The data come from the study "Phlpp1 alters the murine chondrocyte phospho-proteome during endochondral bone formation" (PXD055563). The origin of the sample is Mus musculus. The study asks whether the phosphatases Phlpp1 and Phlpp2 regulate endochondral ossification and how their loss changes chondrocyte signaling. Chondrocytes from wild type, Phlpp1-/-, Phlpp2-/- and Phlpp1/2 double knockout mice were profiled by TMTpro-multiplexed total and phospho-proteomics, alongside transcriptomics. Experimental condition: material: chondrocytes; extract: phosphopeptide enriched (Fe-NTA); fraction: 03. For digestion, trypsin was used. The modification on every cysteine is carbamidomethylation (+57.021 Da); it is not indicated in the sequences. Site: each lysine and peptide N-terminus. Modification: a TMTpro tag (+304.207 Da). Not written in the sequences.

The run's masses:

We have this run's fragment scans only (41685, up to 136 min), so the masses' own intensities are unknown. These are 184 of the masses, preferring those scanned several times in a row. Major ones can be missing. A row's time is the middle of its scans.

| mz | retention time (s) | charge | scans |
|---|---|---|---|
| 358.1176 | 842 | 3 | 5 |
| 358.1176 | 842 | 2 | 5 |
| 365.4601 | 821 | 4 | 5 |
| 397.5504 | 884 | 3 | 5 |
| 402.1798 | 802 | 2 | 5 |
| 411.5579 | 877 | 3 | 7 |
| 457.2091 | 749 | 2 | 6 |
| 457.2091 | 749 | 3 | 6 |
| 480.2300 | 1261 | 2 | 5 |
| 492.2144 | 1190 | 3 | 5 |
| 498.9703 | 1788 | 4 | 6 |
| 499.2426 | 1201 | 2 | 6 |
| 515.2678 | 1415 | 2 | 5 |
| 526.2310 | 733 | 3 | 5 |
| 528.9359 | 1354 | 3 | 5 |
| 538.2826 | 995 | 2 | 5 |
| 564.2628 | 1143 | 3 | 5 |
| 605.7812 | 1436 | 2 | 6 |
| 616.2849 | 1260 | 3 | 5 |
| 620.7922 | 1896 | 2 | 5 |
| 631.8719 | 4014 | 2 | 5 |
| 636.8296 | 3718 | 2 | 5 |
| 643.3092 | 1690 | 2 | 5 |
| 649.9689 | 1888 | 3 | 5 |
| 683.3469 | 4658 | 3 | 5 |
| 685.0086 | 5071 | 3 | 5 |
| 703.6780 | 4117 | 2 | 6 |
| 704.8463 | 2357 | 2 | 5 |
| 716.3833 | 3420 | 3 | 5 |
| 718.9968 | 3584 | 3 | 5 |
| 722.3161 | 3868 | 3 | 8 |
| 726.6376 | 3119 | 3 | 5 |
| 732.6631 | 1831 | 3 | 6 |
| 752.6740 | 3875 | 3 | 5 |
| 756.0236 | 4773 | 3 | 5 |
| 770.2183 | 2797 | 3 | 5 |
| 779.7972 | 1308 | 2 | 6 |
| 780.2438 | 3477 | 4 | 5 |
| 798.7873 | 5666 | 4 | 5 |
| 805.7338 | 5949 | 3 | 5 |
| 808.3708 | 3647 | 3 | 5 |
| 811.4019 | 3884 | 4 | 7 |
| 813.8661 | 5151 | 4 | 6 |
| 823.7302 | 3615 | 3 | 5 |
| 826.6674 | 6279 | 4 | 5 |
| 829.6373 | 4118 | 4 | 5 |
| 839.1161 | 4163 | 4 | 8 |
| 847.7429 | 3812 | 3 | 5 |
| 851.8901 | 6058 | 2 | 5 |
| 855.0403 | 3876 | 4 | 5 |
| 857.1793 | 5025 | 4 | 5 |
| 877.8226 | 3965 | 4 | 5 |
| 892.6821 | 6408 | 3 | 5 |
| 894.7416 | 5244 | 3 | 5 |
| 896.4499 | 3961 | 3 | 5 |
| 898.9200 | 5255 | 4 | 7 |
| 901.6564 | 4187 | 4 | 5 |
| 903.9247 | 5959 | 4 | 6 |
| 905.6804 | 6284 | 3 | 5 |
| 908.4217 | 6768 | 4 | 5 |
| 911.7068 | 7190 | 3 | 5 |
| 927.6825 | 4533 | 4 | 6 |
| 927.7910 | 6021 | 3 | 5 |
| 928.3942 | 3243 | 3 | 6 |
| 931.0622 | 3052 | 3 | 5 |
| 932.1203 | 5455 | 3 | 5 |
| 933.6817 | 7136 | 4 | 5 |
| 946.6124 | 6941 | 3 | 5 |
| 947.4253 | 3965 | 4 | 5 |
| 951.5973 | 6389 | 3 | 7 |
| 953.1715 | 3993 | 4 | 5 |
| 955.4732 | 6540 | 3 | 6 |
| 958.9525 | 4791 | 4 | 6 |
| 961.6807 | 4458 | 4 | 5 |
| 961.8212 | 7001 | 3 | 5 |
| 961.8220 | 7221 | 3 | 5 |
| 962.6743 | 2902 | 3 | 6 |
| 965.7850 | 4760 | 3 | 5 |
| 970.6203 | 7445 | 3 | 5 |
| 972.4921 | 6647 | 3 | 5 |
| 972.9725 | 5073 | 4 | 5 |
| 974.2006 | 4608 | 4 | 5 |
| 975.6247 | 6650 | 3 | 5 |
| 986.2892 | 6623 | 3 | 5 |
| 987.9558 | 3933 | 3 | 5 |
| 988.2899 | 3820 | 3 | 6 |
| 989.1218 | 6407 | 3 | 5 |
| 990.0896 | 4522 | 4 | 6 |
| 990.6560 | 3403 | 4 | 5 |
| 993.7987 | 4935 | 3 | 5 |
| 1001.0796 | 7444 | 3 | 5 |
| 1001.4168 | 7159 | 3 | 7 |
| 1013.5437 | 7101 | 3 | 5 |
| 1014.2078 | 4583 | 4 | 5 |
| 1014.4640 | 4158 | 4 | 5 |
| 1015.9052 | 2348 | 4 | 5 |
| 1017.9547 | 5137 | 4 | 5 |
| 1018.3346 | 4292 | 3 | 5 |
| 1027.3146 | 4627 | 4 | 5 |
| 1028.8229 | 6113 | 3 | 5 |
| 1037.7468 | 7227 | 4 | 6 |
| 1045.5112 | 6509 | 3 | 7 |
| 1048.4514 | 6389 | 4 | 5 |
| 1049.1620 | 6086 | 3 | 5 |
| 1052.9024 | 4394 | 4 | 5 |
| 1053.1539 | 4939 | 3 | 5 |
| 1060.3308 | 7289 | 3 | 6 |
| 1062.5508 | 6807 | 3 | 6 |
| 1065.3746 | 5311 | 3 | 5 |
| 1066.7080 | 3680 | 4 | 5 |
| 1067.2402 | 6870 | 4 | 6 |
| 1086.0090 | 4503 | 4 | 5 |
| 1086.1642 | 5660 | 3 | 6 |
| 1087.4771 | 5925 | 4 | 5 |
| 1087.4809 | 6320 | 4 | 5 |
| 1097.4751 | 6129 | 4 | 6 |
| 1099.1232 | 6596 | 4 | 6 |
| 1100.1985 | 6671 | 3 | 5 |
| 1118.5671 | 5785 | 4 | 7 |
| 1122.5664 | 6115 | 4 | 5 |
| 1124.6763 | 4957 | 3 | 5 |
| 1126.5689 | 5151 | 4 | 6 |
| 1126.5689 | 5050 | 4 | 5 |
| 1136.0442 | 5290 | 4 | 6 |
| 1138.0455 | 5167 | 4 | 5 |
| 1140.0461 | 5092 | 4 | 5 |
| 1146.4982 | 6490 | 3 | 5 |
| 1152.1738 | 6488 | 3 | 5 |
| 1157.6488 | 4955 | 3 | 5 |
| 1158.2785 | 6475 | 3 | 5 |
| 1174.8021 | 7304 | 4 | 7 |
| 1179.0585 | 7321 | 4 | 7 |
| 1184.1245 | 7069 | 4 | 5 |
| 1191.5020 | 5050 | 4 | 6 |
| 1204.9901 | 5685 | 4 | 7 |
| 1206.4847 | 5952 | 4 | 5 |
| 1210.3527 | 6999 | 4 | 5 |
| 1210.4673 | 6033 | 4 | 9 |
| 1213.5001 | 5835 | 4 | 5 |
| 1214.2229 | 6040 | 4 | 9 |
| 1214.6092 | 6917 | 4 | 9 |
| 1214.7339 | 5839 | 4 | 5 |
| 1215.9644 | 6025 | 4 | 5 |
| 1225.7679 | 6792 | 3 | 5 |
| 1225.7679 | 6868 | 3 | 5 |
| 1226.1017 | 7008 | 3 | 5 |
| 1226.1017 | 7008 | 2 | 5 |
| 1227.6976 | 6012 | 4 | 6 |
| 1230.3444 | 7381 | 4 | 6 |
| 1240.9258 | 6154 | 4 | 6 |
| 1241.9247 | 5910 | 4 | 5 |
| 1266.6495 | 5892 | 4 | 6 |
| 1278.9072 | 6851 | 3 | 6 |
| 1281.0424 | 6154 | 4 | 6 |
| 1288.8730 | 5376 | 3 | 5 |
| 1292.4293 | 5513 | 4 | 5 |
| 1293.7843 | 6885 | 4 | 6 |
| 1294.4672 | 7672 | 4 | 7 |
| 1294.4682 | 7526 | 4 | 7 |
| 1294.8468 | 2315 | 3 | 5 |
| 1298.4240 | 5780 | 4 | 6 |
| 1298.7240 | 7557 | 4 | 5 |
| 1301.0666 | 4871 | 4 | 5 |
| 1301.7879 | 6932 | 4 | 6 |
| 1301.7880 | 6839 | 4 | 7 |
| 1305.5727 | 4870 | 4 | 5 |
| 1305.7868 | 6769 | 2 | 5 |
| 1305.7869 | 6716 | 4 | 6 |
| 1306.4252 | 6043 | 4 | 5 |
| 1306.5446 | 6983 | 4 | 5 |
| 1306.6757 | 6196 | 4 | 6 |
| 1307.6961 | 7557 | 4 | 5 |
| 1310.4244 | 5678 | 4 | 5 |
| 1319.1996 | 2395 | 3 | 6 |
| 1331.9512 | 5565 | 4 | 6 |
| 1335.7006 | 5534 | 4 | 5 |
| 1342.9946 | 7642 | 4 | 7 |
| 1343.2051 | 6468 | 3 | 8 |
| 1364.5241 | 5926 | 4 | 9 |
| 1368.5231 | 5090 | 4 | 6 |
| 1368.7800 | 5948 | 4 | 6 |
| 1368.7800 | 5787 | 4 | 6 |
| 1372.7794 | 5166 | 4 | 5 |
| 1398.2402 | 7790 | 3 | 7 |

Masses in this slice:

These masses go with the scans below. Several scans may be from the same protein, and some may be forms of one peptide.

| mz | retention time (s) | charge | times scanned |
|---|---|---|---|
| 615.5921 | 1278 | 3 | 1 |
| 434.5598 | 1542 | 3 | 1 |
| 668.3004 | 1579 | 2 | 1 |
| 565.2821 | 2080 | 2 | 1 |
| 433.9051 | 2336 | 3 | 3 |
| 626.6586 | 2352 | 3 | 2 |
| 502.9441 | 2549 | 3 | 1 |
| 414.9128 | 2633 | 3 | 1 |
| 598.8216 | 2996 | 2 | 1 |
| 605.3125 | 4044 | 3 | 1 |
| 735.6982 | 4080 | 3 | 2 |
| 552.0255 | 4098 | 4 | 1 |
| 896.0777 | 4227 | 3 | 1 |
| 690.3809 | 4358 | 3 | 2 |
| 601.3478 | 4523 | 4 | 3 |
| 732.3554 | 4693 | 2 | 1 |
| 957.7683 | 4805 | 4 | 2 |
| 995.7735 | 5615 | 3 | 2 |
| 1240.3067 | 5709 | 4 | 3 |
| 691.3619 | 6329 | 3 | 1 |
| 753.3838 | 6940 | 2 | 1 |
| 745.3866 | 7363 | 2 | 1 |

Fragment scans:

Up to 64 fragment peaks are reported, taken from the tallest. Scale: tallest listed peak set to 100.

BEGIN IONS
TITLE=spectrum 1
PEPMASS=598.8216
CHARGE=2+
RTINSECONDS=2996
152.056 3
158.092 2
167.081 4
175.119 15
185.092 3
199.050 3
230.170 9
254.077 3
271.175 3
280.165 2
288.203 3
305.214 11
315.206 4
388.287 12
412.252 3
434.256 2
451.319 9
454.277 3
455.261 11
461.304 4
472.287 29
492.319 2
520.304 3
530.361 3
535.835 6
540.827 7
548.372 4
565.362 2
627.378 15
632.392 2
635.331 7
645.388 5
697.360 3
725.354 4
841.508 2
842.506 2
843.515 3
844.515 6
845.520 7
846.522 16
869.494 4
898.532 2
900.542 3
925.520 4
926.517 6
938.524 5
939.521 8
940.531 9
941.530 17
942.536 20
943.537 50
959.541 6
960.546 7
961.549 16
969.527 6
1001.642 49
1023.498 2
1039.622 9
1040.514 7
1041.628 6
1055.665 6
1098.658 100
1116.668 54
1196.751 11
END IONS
Interpretation: AT[+79.9663]APPSLR (0.45)
Peak annotations:
y1	175.119
y2	288.203
y4	472.287
b4	725.354
y1-NH3	158.092
y2-NH3	271.175
y4-H2O	454.277
y4-NH3	455.261
b4-H3PO4	627.378
a4	697.360
intact tag	305.214

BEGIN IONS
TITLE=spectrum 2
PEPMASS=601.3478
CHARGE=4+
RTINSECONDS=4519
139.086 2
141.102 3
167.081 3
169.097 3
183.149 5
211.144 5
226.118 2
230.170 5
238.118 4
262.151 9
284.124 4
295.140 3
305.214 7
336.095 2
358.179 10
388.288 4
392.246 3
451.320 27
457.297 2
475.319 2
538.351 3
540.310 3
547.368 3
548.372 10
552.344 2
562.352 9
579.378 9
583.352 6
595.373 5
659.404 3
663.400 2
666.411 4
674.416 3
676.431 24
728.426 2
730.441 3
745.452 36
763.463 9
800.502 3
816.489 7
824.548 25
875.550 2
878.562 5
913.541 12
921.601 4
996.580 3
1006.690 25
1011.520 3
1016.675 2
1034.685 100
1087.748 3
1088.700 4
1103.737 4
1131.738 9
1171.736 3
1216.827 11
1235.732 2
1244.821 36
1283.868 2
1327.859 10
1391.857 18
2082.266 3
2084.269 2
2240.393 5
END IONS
Interpretation: SKPIPIM[+15.9949]PAS[+79.9663]PQK (0.99)
Peak annotations:
y1	451.320
y2	579.378
y3	676.431
y6	1011.520
b1	392.246
b2	824.548
b3	921.601
b4	1034.685
b5	1131.738
b6	1244.821
b7	1391.857
y2-NH3	562.352
y3-NH3	659.404
y4-H3PO4	745.452
y5-H3PO4	816.489
y6-H3PO4	913.541
b4-H2O	1016.675
b7-CH4SO	1327.859
a4	1006.690
a5	1103.737
a6	1216.827
internal-PA-CO	141.102
internal-PA	169.097
internal-PI-CO	183.149
internal-PI	211.144
internal-PQ	226.118
internal-PAS[+79.9663]	336.095
internal-PIM[+15.9949]	358.179
intact tag	305.214

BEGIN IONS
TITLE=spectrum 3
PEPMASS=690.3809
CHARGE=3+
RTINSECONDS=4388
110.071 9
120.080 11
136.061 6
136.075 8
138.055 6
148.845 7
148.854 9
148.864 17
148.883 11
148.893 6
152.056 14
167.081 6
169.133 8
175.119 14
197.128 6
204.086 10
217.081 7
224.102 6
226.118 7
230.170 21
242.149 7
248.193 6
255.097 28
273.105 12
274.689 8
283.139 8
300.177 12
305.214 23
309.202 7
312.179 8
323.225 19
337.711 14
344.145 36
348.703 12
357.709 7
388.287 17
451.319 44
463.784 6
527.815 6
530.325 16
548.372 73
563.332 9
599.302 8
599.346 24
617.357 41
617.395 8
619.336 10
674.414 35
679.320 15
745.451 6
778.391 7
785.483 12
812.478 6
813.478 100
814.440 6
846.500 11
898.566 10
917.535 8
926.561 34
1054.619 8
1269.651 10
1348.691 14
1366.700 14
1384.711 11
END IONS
Interpretation: PQSPVIQATAGS[+79.9663]PK (0.99)
Peak annotations:
y1	451.319
y2	548.372
y2^2	274.689
b2	530.325
b3	617.357
b5	813.478
b6	926.561
b7	1054.619
y3-H3PO4	617.395
y3-H3PO4^2	309.202
y4-H3PO4	674.414
y4-H3PO4^2	337.711
y5-H3PO4	745.451
y6-H3PO4	846.500
y7-H3PO4	917.535
b3-H2O	599.346
a5	785.483
a6	898.566
internal-PV-CO	169.133
internal-PV	197.128
internal-IQ	242.149
intact tag	305.214

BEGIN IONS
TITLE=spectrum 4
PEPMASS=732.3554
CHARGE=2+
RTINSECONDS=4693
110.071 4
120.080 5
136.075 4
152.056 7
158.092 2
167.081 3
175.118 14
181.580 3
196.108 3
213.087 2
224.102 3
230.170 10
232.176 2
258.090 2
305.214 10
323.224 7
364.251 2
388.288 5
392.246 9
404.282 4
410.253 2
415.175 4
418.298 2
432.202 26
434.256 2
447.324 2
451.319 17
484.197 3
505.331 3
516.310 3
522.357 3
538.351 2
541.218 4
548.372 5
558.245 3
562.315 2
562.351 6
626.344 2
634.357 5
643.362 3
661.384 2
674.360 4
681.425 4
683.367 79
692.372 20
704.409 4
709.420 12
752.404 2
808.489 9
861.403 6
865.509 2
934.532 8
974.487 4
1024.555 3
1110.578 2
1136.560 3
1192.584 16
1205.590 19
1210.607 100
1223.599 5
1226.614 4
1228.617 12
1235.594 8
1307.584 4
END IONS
Interpretation: SLGFVGS[+79.9663]PCR (0.99)
Peak annotations:
y1	175.118
y3	432.202
b1	392.246
b2	505.331
b3	562.351
b4	709.420
b5	808.489
b6	865.509
y1-NH3	158.092
y3-NH3	415.175
y5-H3PO4	558.245
y8-H3PO4	861.403
y9-H3PO4	974.487
b7-H3PO4	934.532
a1	364.251
a4	681.425
precursor-H3PO4^2	683.367
F immonium	120.080
intact tag	305.214

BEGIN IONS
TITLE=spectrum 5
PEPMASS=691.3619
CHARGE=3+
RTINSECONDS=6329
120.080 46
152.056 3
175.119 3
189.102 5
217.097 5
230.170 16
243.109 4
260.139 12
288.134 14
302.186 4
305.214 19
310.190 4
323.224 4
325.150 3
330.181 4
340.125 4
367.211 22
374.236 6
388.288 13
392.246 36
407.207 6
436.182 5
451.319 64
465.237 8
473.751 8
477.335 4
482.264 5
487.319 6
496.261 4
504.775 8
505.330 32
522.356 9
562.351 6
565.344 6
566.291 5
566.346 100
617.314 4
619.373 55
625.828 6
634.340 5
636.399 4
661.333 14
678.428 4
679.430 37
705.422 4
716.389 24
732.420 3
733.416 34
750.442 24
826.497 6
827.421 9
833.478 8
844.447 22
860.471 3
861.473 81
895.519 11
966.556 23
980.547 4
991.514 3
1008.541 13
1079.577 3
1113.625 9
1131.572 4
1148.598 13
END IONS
Interpretation: SLNNQFAS[+79.9663]FIDK (0.99)
Peak annotations:
y1	451.319
y2	566.346
y3	679.430
y4	826.497
b1	392.246
b2	505.330
b3	619.373
b4	733.416
b5	861.473
b6	1008.541
b7	1079.577
y5-H3PO4	895.519
y6-H3PO4	966.556
y7-H3PO4	1113.625
y8-H2O^2	661.333
b2-H2O	487.319
b4-NH3	716.389
b5-NH3	844.447
b6-NH3	991.514
b8-H3PO4	1148.598
a2	477.335
a4	705.422
a5	833.478
a6	980.547
internal-NQ	243.109
F immonium	120.080
intact tag	305.214

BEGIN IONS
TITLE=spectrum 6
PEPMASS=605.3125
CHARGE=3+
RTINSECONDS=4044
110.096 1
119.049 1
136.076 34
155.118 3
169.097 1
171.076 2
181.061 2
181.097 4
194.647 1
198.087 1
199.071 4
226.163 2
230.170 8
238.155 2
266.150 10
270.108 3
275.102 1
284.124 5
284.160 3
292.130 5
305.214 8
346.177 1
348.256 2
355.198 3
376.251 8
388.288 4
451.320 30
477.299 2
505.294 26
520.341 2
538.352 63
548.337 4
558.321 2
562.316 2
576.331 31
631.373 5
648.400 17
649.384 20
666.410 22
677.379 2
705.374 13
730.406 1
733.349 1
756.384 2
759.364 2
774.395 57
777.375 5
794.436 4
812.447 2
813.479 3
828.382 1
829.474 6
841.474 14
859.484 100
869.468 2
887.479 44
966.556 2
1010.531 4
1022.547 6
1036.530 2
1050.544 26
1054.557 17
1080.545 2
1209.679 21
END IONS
Interpretation: AEAES[+79.9663]LYQSK (0.99)
Peak annotations:
y1	451.320
y1^2	226.163
y2	538.352
y3	666.410
y4	829.474
b1	376.251
b2	505.294
b3	576.331
b4	705.374
y2-H2O	520.341
y3-H2O	648.400
y3-NH3	649.384
y4-NH3	812.447
b3-H2O	558.321
b5-H3PO4	774.395
b6-H3PO4	887.479
b7-H3PO4	1050.544
a1	348.256
a2	477.299
a3	548.337
a4	677.379
internal-YQ	292.130
Y immonium	136.076
intact tag	305.214

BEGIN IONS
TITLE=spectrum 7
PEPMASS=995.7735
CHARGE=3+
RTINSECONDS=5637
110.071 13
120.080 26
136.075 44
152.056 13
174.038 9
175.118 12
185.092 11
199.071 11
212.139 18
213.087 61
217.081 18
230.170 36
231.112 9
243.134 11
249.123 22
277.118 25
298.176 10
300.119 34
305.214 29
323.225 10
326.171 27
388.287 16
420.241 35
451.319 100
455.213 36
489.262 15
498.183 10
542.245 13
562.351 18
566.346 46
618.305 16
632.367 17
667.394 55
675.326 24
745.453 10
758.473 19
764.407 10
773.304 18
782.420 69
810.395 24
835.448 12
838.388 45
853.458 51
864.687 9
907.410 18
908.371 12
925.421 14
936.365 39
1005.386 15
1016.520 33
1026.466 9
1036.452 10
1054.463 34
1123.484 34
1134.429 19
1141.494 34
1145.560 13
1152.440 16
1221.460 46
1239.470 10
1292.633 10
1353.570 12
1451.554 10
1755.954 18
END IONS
Interpretation: DS[+79.9663]EGYSESPDLEFEYADTDK (0.99)
Peak annotations:
y1	451.319
y2	566.346
y3	667.394
y4	782.420
y5	853.458
y6	1016.520
y7	1145.560
y8	1292.633
b1	420.241
b4	773.304
b5	936.365
b7	1152.440
b8	1239.470
b10	1451.554
y4-H2O	764.407
y5-H2O	835.448
b2-H3PO4	489.262
b3-H3PO4	618.305
b4-H3PO4	675.326
b5-H3PO4	838.388
b6-H3PO4	925.421
b6-H2O	1005.386
b7-H3PO4	1054.463
b7-H2O	1134.429
b8-H3PO4	1141.494
b8-H2O	1221.460
b10-H3PO4	1353.570
a5	908.371
internal-SP	185.092
internal-SE-H2O	199.071
internal-PD	213.087
internal-SE	217.081
internal-LE	243.134
internal-EF-CO	249.123
internal-EF	277.118
internal-SPD	300.119
internal-PDL	326.171
internal-PDLE	455.213
F immonium	120.080
Y immonium	136.075
intact tag	305.214

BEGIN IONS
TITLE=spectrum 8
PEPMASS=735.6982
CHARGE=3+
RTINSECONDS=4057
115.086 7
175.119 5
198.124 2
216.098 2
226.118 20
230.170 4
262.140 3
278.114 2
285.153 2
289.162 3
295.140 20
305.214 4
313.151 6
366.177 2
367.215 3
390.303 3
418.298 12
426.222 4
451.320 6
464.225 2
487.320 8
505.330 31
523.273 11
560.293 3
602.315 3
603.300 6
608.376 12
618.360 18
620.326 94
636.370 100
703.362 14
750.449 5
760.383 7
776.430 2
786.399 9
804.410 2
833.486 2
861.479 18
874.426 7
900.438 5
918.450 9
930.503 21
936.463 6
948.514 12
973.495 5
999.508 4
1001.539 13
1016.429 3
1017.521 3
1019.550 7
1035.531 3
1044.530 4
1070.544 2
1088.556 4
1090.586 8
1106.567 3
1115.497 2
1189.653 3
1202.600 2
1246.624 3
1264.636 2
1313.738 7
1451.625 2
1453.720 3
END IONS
Interpretation: LSMPQSAAVNTT[+79.9663]PPHNR (0.98)
Peak annotations:
y1	175.119
y2	289.162
y3	426.222
y4	523.273
y4^2	262.140
y5	620.326
y8	1016.429
y9	1115.497
b1	418.298
b2	505.330
b3	636.370
b5	861.479
b6	948.514
b7	1019.550
b8	1090.586
b9	1189.653
y5-NH3	603.300
y6-H3PO4	703.362
y7-H3PO4	804.410
y8-H3PO4	918.450
y9-H3PO4	1017.521
y10-H3PO4	1088.556
y12-H3PO4	1246.624
b2-H2O	487.320
b3-H2O	618.360
b6-H2O	930.503
b7-H2O	1001.539
a1	390.303
a3	608.376
a5	833.486
internal-PQ-CO	198.124
internal-QS	216.098
internal-PQ	226.118
internal-AVN	285.153
internal-PQS-H2O	295.140
internal-PQS	313.151
intact tag	305.214

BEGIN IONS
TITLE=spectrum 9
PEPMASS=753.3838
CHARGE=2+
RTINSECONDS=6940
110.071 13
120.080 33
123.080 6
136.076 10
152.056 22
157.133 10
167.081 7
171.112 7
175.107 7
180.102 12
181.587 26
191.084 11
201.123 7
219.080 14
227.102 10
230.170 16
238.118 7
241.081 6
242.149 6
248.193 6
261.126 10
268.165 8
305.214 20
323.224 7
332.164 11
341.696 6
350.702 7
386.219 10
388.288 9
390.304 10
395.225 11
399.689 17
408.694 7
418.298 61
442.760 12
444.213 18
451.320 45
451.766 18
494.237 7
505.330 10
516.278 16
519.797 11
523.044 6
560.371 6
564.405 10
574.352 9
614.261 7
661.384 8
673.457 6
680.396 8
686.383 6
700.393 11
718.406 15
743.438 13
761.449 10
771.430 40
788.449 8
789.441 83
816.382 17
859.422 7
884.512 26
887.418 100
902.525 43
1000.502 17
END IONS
Interpretation: ISS[+79.9663]SGALM[+15.9949]ALGV (0.75); ISSS[+79.9663]GALM[+15.9949]ALGV (0.25)
These differ only in where the modification sits.
Peak annotations (top candidate):
y2	175.107
b1	418.298
b2	505.330
b5	816.382
b6	887.418
b7	1000.502
b3-H3PO4	574.352
b4-H3PO4	661.384
b5-H3PO4	718.406
b6-H3PO4	789.441
b7-H3PO4	902.525
a1	390.304
a6	859.422
internal-GAL	242.149
internal-ALM[+15.9949]	332.164
intact tag	305.214

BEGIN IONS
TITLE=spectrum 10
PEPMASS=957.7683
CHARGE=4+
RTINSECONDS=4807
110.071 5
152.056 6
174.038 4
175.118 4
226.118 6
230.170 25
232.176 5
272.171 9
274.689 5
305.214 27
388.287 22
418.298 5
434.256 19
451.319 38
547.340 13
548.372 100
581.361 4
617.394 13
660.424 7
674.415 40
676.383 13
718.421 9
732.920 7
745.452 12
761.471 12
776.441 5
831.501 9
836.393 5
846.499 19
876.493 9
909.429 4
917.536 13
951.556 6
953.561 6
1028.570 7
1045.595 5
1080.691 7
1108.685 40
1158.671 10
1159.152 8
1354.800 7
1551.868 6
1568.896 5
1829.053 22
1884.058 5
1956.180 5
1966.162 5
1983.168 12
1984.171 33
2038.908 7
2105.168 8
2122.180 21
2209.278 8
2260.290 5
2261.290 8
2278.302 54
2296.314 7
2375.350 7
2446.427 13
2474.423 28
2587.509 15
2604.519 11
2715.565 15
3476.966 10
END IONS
Against scan 3, this peptide measures about 1758.92 Da heavier. Recurring here: that scan's y1, y2 and y2^2.
Interpretation: ELEKPMQSKPQS[+79.9663]PVIQATAGS[+79.9663]PK (0.99)
Peak annotations:
y1	451.319
y2	548.372
y2^2	274.689
b1	434.256
b2	547.340
b3	676.383
b4	1108.685
b7^2	732.920
b8	1551.868
b8^2	776.441
b9	1984.171
b11	2209.278
y3-H3PO4	617.394
y4-H3PO4	674.415
y5-H3PO4	745.452
y6-H3PO4	846.499
y7-H3PO4	917.536
y8-H3PO4	1045.595
y9-H3PO4	1158.671
y11-H3PO4	1354.800
b9-H2O	1966.162
b12-H3PO4	2278.302
b13-H3PO4	2375.350
b14-H3PO4	2474.423
b15-H3PO4	2587.509
b16-H3PO4	2715.565
a4	1080.691
a9	1956.180
internal-PQ	226.118
internal-PMQSK	876.493
intact tag	305.214

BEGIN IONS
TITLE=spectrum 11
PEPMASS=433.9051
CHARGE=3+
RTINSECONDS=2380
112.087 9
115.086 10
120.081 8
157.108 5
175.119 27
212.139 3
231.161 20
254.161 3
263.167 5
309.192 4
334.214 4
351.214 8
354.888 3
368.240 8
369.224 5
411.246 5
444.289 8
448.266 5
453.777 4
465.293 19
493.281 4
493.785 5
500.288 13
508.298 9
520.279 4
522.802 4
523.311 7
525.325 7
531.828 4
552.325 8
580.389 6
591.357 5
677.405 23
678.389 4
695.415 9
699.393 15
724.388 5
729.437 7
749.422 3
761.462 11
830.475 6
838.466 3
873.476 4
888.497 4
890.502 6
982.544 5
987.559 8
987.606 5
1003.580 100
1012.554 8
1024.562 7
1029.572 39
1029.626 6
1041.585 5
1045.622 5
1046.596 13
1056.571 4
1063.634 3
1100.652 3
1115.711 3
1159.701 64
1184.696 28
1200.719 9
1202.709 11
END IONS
Interpretation: RFS[+79.9663]PPRR (0.98)
Peak annotations:
y1	175.119
y4	525.325
y4^2	263.167
b1^2	231.161
y1-H2O	157.108
y3-NH3	411.246
y4-NH3	508.298
b2-NH3	591.357
b3-H3PO4	677.405
a2	580.389
R-NH3 immonium	112.087
F immonium	120.081

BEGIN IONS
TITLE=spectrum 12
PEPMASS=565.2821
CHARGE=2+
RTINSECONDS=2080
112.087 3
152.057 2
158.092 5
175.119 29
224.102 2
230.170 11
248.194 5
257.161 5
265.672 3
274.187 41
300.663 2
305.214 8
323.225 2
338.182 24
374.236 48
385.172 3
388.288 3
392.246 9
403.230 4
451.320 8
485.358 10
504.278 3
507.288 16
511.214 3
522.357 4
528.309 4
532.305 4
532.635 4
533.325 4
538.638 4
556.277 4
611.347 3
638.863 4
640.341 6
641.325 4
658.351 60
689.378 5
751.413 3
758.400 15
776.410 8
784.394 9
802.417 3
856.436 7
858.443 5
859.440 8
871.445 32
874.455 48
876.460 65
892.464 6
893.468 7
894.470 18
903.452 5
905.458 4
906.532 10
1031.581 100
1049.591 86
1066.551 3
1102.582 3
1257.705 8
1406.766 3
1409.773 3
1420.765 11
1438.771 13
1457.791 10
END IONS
Interpretation: S[+79.9663]PGTEVR (0.99)
Peak annotations:
y1	175.119
y2	274.187
y3	403.230
y4	504.278
y6	658.351
y1-NH3	158.092
y2-NH3	257.161
y6-H2O	640.341
y6-NH3	641.325
b3-H3PO4	528.309
b5-H3PO4	758.400
precursor-H2O^2	556.277
internal-PGTE	385.172
R-NH3 immonium	112.087
intact tag	305.214

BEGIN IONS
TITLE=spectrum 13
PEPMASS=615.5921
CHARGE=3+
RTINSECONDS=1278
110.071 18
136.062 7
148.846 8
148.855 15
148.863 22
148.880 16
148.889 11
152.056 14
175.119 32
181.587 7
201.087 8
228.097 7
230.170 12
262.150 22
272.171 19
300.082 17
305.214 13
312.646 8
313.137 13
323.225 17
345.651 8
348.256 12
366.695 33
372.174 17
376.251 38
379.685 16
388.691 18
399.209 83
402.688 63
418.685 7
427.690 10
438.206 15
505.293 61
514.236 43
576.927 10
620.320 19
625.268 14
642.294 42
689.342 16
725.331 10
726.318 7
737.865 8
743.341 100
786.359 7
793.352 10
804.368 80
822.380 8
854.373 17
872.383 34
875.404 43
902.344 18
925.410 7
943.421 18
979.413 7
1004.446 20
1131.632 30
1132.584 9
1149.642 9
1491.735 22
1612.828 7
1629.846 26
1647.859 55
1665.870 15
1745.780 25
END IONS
Interpretation: AEDS[+79.9663]DAETQDHSR (0.99)
Peak annotations:
y1	175.119
y2	262.150
y3	399.209
y4	514.236
y5	642.294
y6	743.341
y6^2	372.174
y7	872.383
y8	943.421
b1	376.251
b2	505.293
b3	620.320
b5	902.344
y5-NH3	625.268
y5-H2O^2	312.646
y5-NH3^2	313.137
y6-H2O	725.331
y6-NH3	726.318
y7-H2O	854.373
y7-H2O^2	427.690
y8-H2O	925.410
b4-H3PO4	689.342
b5-H3PO4	804.368
b6-H3PO4	875.404
b7-H3PO4	1004.446
a1	348.256
internal-AE	201.087
H immonium	110.071
intact tag	305.214

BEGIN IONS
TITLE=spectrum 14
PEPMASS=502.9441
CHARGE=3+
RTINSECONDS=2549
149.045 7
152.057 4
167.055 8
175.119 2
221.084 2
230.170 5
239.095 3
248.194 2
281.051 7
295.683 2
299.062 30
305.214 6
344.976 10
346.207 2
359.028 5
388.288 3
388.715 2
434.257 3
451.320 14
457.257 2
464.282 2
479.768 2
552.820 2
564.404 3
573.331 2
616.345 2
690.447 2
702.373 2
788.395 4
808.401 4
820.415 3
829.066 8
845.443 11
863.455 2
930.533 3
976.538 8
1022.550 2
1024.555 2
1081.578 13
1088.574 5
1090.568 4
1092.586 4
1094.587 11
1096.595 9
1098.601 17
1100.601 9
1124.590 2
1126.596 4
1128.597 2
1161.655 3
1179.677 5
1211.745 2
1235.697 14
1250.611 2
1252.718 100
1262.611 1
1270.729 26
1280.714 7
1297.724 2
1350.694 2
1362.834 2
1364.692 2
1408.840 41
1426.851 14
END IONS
Interpretation: EREGS[+79.9663]LK (0.90)
Peak annotations:
y1	451.320
y2	564.404
b1	434.257
b2^2	295.683
b4^2	388.715
y4-H3PO4	690.447
b2-NH3	573.331
b3-NH3	702.373
b5-H3PO4	845.443
b6-H3PO4^2	479.768
intact tag	305.214

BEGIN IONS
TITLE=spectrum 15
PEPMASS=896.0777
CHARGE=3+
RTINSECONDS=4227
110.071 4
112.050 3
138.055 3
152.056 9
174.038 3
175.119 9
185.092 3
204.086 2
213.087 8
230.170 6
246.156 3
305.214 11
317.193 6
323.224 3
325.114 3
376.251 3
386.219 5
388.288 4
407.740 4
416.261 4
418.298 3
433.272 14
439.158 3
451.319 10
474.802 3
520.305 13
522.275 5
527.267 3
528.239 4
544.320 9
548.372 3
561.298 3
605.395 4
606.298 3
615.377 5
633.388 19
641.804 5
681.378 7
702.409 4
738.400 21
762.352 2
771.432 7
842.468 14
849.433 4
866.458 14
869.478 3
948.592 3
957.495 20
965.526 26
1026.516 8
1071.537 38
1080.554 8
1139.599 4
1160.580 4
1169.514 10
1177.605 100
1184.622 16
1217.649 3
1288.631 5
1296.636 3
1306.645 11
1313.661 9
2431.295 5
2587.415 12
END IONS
Interpretation: QSLS[+79.9663]S[+79.9663]ADNLEPDVQGHQVAAR (0.99)
Peak annotations:
y1	175.119
y2	246.156
y3	317.193
y4	416.261
y5	544.320
y6	681.378
y7	738.400
y8	866.458
y9	965.526
y10	1080.554
y11	1177.605
y12	1306.645
b1	433.272
b2	520.305
b3	633.388
y8-NH3	849.433
y11-NH3	1160.580
y12-H2O	1288.631
b3-H2O	615.377
b4-H3PO4	702.409
b8-H3PO4	1169.514
a3	605.395
internal-PD-CO	185.092
internal-PD	213.087
H immonium	110.071
intact tag	305.214

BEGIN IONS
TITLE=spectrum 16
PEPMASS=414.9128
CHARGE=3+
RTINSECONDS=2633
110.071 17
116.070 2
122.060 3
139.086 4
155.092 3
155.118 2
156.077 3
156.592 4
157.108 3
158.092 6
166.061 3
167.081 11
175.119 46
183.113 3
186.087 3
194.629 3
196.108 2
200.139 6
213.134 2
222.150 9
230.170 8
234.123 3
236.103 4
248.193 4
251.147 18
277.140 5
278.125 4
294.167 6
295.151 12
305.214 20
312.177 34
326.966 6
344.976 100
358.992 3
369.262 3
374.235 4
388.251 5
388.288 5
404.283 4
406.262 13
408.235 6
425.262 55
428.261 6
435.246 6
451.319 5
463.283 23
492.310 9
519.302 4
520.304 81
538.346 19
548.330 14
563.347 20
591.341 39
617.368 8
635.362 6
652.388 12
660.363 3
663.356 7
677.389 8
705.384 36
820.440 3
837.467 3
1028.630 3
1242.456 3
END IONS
Interpretation: REVEIHR (0.45)
Peak annotations:
y1	175.119
y2	312.177
y2^2	156.592
y3	425.262
y3^2	213.134
y1-H2O	157.108
y1-NH3	158.092
y2-H2O	294.167
y2-NH3	295.151
y3-NH3	408.235
y5-H2O	635.362
H immonium	110.071
intact tag	305.214

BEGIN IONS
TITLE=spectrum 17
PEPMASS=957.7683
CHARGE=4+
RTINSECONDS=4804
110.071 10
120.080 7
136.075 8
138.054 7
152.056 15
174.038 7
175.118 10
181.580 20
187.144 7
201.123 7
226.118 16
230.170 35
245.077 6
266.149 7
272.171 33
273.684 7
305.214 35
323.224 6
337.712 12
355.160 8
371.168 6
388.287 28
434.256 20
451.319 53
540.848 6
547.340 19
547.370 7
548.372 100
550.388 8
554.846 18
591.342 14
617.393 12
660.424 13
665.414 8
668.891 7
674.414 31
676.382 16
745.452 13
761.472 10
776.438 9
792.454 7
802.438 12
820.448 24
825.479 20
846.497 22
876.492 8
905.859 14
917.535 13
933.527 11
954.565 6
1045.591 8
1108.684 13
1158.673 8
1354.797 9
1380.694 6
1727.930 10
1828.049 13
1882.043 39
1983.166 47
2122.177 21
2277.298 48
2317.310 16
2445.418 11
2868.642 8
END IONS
Same precursor as scan 10 and at about the same time. Recurring here: that scan's b1, b2, b3, b4, b8^2, y1 and y2.
Interpretation: ELEKPMQSKPQS[+79.9663]PVIQATAGS[+79.9663]PK (0.95)
Peak annotations:
y1	451.319
y2	548.372
b1	434.256
b2	547.340
b3	676.382
b4	1108.684
b4^2	554.846
b6^2	668.891
b8^2	776.438
y3-H3PO4	617.393
y4-H3PO4	674.414
y4-H3PO4^2	337.712
y5-H3PO4	745.452
y6-H3PO4	846.497
y7-H3PO4	917.535
y8-H3PO4	1045.591
y9-H3PO4	1158.673
y11-H3PO4	1354.797
internal-PMQSK	876.492
intact tag	305.214

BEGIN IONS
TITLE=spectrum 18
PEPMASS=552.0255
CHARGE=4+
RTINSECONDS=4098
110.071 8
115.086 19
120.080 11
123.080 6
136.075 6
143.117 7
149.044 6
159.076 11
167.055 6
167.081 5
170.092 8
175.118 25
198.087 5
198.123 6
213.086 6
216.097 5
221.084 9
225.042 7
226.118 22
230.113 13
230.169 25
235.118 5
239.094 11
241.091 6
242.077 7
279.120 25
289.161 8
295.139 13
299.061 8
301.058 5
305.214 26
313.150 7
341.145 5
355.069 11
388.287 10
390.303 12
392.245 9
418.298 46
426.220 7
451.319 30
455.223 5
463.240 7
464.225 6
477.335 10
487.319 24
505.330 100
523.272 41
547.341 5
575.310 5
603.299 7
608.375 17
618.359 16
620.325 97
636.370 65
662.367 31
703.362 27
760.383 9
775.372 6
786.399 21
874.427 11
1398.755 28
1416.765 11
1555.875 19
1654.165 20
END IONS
Same neutral mass as scan 8, at another charge. Shared peaks include that scan's b1, b2, b3, y1, y2, y3, y4 and y5.
Interpretation: LSMPQSAAVNTT[+79.9663]PPHNR (0.95)
Peak annotations:
y1	175.118
y2	289.161
y3	426.220
y4	523.272
y5	620.325
b1	418.298
b2	505.330
b3	636.370
y5-NH3	603.299
y6-H3PO4	703.362
b2-H2O	487.319
b3-H2O	618.359
a1	390.303
a2	477.335
a3	608.375
internal-SA	159.076
internal-QS-H2O	198.087
internal-PQ-CO	198.123
internal-QS	216.097
internal-PQ	226.118
internal-SAA	230.113
internal-PH	235.118
internal-PQS-H2O	295.139
internal-PQS	313.150
internal-PQSAA	455.223
H immonium	110.071
intact tag	305.214

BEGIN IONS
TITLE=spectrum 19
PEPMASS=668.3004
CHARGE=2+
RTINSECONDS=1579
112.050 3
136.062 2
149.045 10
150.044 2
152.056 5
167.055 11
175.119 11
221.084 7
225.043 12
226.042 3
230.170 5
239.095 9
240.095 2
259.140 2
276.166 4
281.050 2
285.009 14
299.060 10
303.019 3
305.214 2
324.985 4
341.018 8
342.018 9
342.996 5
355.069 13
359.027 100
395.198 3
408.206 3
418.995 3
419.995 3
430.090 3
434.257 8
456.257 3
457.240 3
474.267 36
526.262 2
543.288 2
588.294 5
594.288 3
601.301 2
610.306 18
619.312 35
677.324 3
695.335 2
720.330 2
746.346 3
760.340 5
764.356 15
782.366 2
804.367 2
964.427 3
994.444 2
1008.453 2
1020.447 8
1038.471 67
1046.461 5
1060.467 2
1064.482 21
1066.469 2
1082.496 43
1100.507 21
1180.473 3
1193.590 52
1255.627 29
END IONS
Interpretation: ECTS[+79.9663]PTTR (0.99)
Peak annotations:
y1	175.119
y2	276.166
y4	474.267
b1	434.257
b2	594.288
b3	695.335
y2-NH3	259.140
y4-H2O	456.257
y4-NH3	457.240
y5-H3PO4	543.288
y7-H3PO4	804.367
b3-H2O	677.324
b4-H3PO4	764.356
precursor-H3PO4^2	619.312
intact tag	305.214

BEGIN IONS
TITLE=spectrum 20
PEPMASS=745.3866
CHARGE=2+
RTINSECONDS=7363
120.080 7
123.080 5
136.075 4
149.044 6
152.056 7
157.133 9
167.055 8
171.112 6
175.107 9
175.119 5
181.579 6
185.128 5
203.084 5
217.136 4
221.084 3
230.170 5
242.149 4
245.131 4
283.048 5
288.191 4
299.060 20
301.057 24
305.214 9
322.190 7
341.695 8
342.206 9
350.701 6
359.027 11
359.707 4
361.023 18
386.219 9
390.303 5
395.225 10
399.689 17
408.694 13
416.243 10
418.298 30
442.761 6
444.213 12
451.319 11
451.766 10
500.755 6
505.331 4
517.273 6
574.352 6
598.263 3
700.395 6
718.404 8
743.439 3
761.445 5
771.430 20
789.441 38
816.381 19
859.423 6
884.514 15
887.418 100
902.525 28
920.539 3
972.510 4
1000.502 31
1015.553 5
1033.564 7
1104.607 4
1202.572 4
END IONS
Interpretation: ISS[+79.9663]SGALMALGV (0.85); ISSS[+79.9663]GALMALGV (0.15)
These differ only in where the modification sits.
Peak annotations (top candidate):
y2	175.107
y3	288.191
b1	418.298
b2	505.331
b5	816.381
b6	887.418
b7	1000.502
b9	1202.572
b3-H3PO4	574.352
b5-H3PO4	718.404
b6-H3PO4	789.441
b7-H3PO4	902.525
b8-H3PO4	1033.564
b9-H3PO4	1104.607
a1	390.303
a6	859.423
a7	972.510
internal-AL-CO	157.133
internal-LG	171.112
internal-AL	185.128
internal-MA	203.084
internal-LM-CO	217.136
internal-GAL	242.149
internal-LM	245.131
intact tag	305.214

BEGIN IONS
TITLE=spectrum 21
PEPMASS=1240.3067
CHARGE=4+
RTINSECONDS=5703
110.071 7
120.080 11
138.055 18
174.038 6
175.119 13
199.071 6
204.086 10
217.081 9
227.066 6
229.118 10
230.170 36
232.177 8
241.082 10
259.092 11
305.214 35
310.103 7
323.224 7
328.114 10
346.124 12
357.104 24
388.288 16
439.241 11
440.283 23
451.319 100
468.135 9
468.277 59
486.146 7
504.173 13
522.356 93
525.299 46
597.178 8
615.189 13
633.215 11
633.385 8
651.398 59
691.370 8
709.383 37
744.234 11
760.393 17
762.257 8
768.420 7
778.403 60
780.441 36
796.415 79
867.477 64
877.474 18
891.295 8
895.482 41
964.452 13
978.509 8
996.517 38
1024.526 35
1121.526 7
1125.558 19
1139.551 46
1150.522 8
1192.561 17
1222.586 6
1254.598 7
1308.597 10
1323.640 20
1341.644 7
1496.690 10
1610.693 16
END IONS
Interpretation: none found

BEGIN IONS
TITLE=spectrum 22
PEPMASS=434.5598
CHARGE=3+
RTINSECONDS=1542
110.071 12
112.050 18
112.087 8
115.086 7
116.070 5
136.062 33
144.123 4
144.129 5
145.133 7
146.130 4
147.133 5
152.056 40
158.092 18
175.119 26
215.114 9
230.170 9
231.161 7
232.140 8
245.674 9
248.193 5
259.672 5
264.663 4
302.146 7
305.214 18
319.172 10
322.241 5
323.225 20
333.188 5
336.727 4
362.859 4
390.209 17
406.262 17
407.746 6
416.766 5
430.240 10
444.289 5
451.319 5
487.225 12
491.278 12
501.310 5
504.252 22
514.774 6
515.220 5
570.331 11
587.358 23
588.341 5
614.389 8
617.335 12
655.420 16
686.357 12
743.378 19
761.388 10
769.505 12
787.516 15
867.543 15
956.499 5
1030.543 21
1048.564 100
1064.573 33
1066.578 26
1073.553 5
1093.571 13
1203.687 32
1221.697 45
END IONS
Interpretation: RGS[+79.9663]LNASGR (0.99)
Peak annotations:
y1	175.119
y2	232.140
y3	319.172
y4	390.209
y5	504.252
y6	617.335
b1^2	231.161
b2^2	259.672
y1-NH3	158.092
y2-NH3	215.114
y3-NH3	302.146
y5-NH3	487.225
y7-H3PO4	686.357
y8-H3PO4	743.378
b2-NH3	501.310
b3-H3PO4	587.358
b5-H3PO4^2	407.746
R-NH3 immonium	112.087
intact tag	305.214

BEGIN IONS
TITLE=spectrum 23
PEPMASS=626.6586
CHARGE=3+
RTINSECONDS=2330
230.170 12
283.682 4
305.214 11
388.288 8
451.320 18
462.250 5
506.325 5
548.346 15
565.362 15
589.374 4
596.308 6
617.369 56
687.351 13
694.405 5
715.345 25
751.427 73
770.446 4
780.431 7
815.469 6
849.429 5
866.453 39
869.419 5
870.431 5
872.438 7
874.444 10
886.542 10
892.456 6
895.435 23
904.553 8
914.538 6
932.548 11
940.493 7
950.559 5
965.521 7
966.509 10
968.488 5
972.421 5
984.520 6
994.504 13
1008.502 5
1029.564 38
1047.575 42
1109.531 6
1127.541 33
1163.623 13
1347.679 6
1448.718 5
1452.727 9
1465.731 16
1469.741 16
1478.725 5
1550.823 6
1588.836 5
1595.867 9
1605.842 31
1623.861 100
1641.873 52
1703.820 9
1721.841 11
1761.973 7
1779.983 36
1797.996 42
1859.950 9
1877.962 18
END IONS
Interpretation: SRS[+79.9663]PTVN[+0.9840]GENK (0.90)
Peak annotations:
y1	451.320
y2	565.362
y3	694.405
y4	751.427
y5	866.453
y6	965.521
y8	1163.623
b2	548.346
b3	715.345
b7	1127.541
y5-NH3	849.429
b3-H3PO4	617.369
b5-H3PO4	815.469
b5-H2O	895.435
b6-H3PO4	914.538
b6-H2O	994.504
b7-H3PO4	1029.564
b7-H2O	1109.531
a3	687.351
precursor	1877.962
intact tag	305.214

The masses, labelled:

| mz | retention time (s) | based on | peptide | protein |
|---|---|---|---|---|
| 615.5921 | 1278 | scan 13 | AEDS[+79.9663]DAETQDHSR | Osbpl5 |
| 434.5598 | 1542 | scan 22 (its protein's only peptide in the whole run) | RGS[+79.9663]LNASGR | Znf608 (rests on one peptide) |
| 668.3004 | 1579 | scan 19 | ECTS[+79.9663]PTTR | Osbpl5 |
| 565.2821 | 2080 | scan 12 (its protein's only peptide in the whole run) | S[+79.9663]PGTEVR | Kctd3 (rests on one peptide) |
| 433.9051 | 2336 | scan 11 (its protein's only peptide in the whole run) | RFS[+79.9663]PPRR | Rnps1 (rests on one peptide) |
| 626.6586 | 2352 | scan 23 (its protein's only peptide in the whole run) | SRS[+79.9663]PTVN[+0.9840]GENK | Kmt2e (rests on one peptide) |
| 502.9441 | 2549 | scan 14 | EREGS[+79.9663]LK | Arfgef2 |
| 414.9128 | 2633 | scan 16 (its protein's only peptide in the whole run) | REVEIHR (only a guess) | Tmem79, if the peptide is right (rests on one peptide) |
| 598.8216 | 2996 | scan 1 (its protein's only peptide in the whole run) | AT[+79.9663]APPSLR (only a guess) | Uncharacterized protein (Q3US04), if the peptide is right (rests on one peptide) |
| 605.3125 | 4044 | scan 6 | AEAES[+79.9663]LYQSK | KRT1 of Homo sapiens (or a close relative), a contaminant |
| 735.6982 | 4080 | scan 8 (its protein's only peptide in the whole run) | LSMPQSAAVNTT[+79.9663]PPHNR | Ralgapb (rests on one peptide) |
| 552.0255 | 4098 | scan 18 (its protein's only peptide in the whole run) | LSMPQSAAVNTT[+79.9663]PPHNR | Ralgapb (rests on one peptide) |
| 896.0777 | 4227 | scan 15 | QSLS[+79.9663]S[+79.9663]ADNLEPDVQGHQVAAR | Arfgef2 |
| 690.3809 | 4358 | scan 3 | PQSPVIQATAGS[+79.9663]PK | Arfgef2 |
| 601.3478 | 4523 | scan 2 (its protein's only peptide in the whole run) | SKPIPIM[+15.9949]PAS[+79.9663]PQK | Dnm1l (rests on one peptide) |
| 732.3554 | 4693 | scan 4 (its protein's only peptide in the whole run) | SLGFVGS[+79.9663]PCR | Uncharacterized protein C14orf93 homolog (Q8K2W9) (rests on one peptide) |
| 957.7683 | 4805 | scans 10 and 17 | ELEKPMQSKPQS[+79.9663]PVIQATAGS[+79.9663]PK | Arfgef2 |
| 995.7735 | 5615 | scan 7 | DS[+79.9663]EGYSESPDLEFEYADTDK | Strip1 |
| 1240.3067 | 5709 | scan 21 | unknown | - |
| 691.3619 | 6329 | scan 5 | SLNNQFAS[+79.9663]FIDK | KRT1 of Homo sapiens (or a close relative), a contaminant |
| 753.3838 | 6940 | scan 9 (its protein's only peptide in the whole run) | ISS[+79.9663]SGALM[+15.9949]ALGV (site uncertain) | Mylk2 (rests on one peptide) |
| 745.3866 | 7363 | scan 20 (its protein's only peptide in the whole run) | ISS[+79.9663]SGALMALGV (site uncertain) | Mylk2 (rests on one peptide) |

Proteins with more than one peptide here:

- Scans 3, 10, 14, 15 and 17: 4 peptides of Brefeldin A-inhibited guanine nucleotide-exchange protein 2 (Arfgef2, A2A5R2). These scans cover residues 207-229, 352-372 and 1027-1033 of its 1792 residues.
- Scans 5 and 6: 2 peptides of Keratin, type II cytoskeletal 1 (KRT1, P04264, Homo sapiens), a common contaminant. These scans cover residues 186-197 and 367-376 of its 644 residues.
- Scans 13 and 19: 2 peptides of Oxysterol-binding protein-related protein 5 (Osbpl5, Q9ER64). These scans cover residues 85-92 and 308-320 of its 874 residues.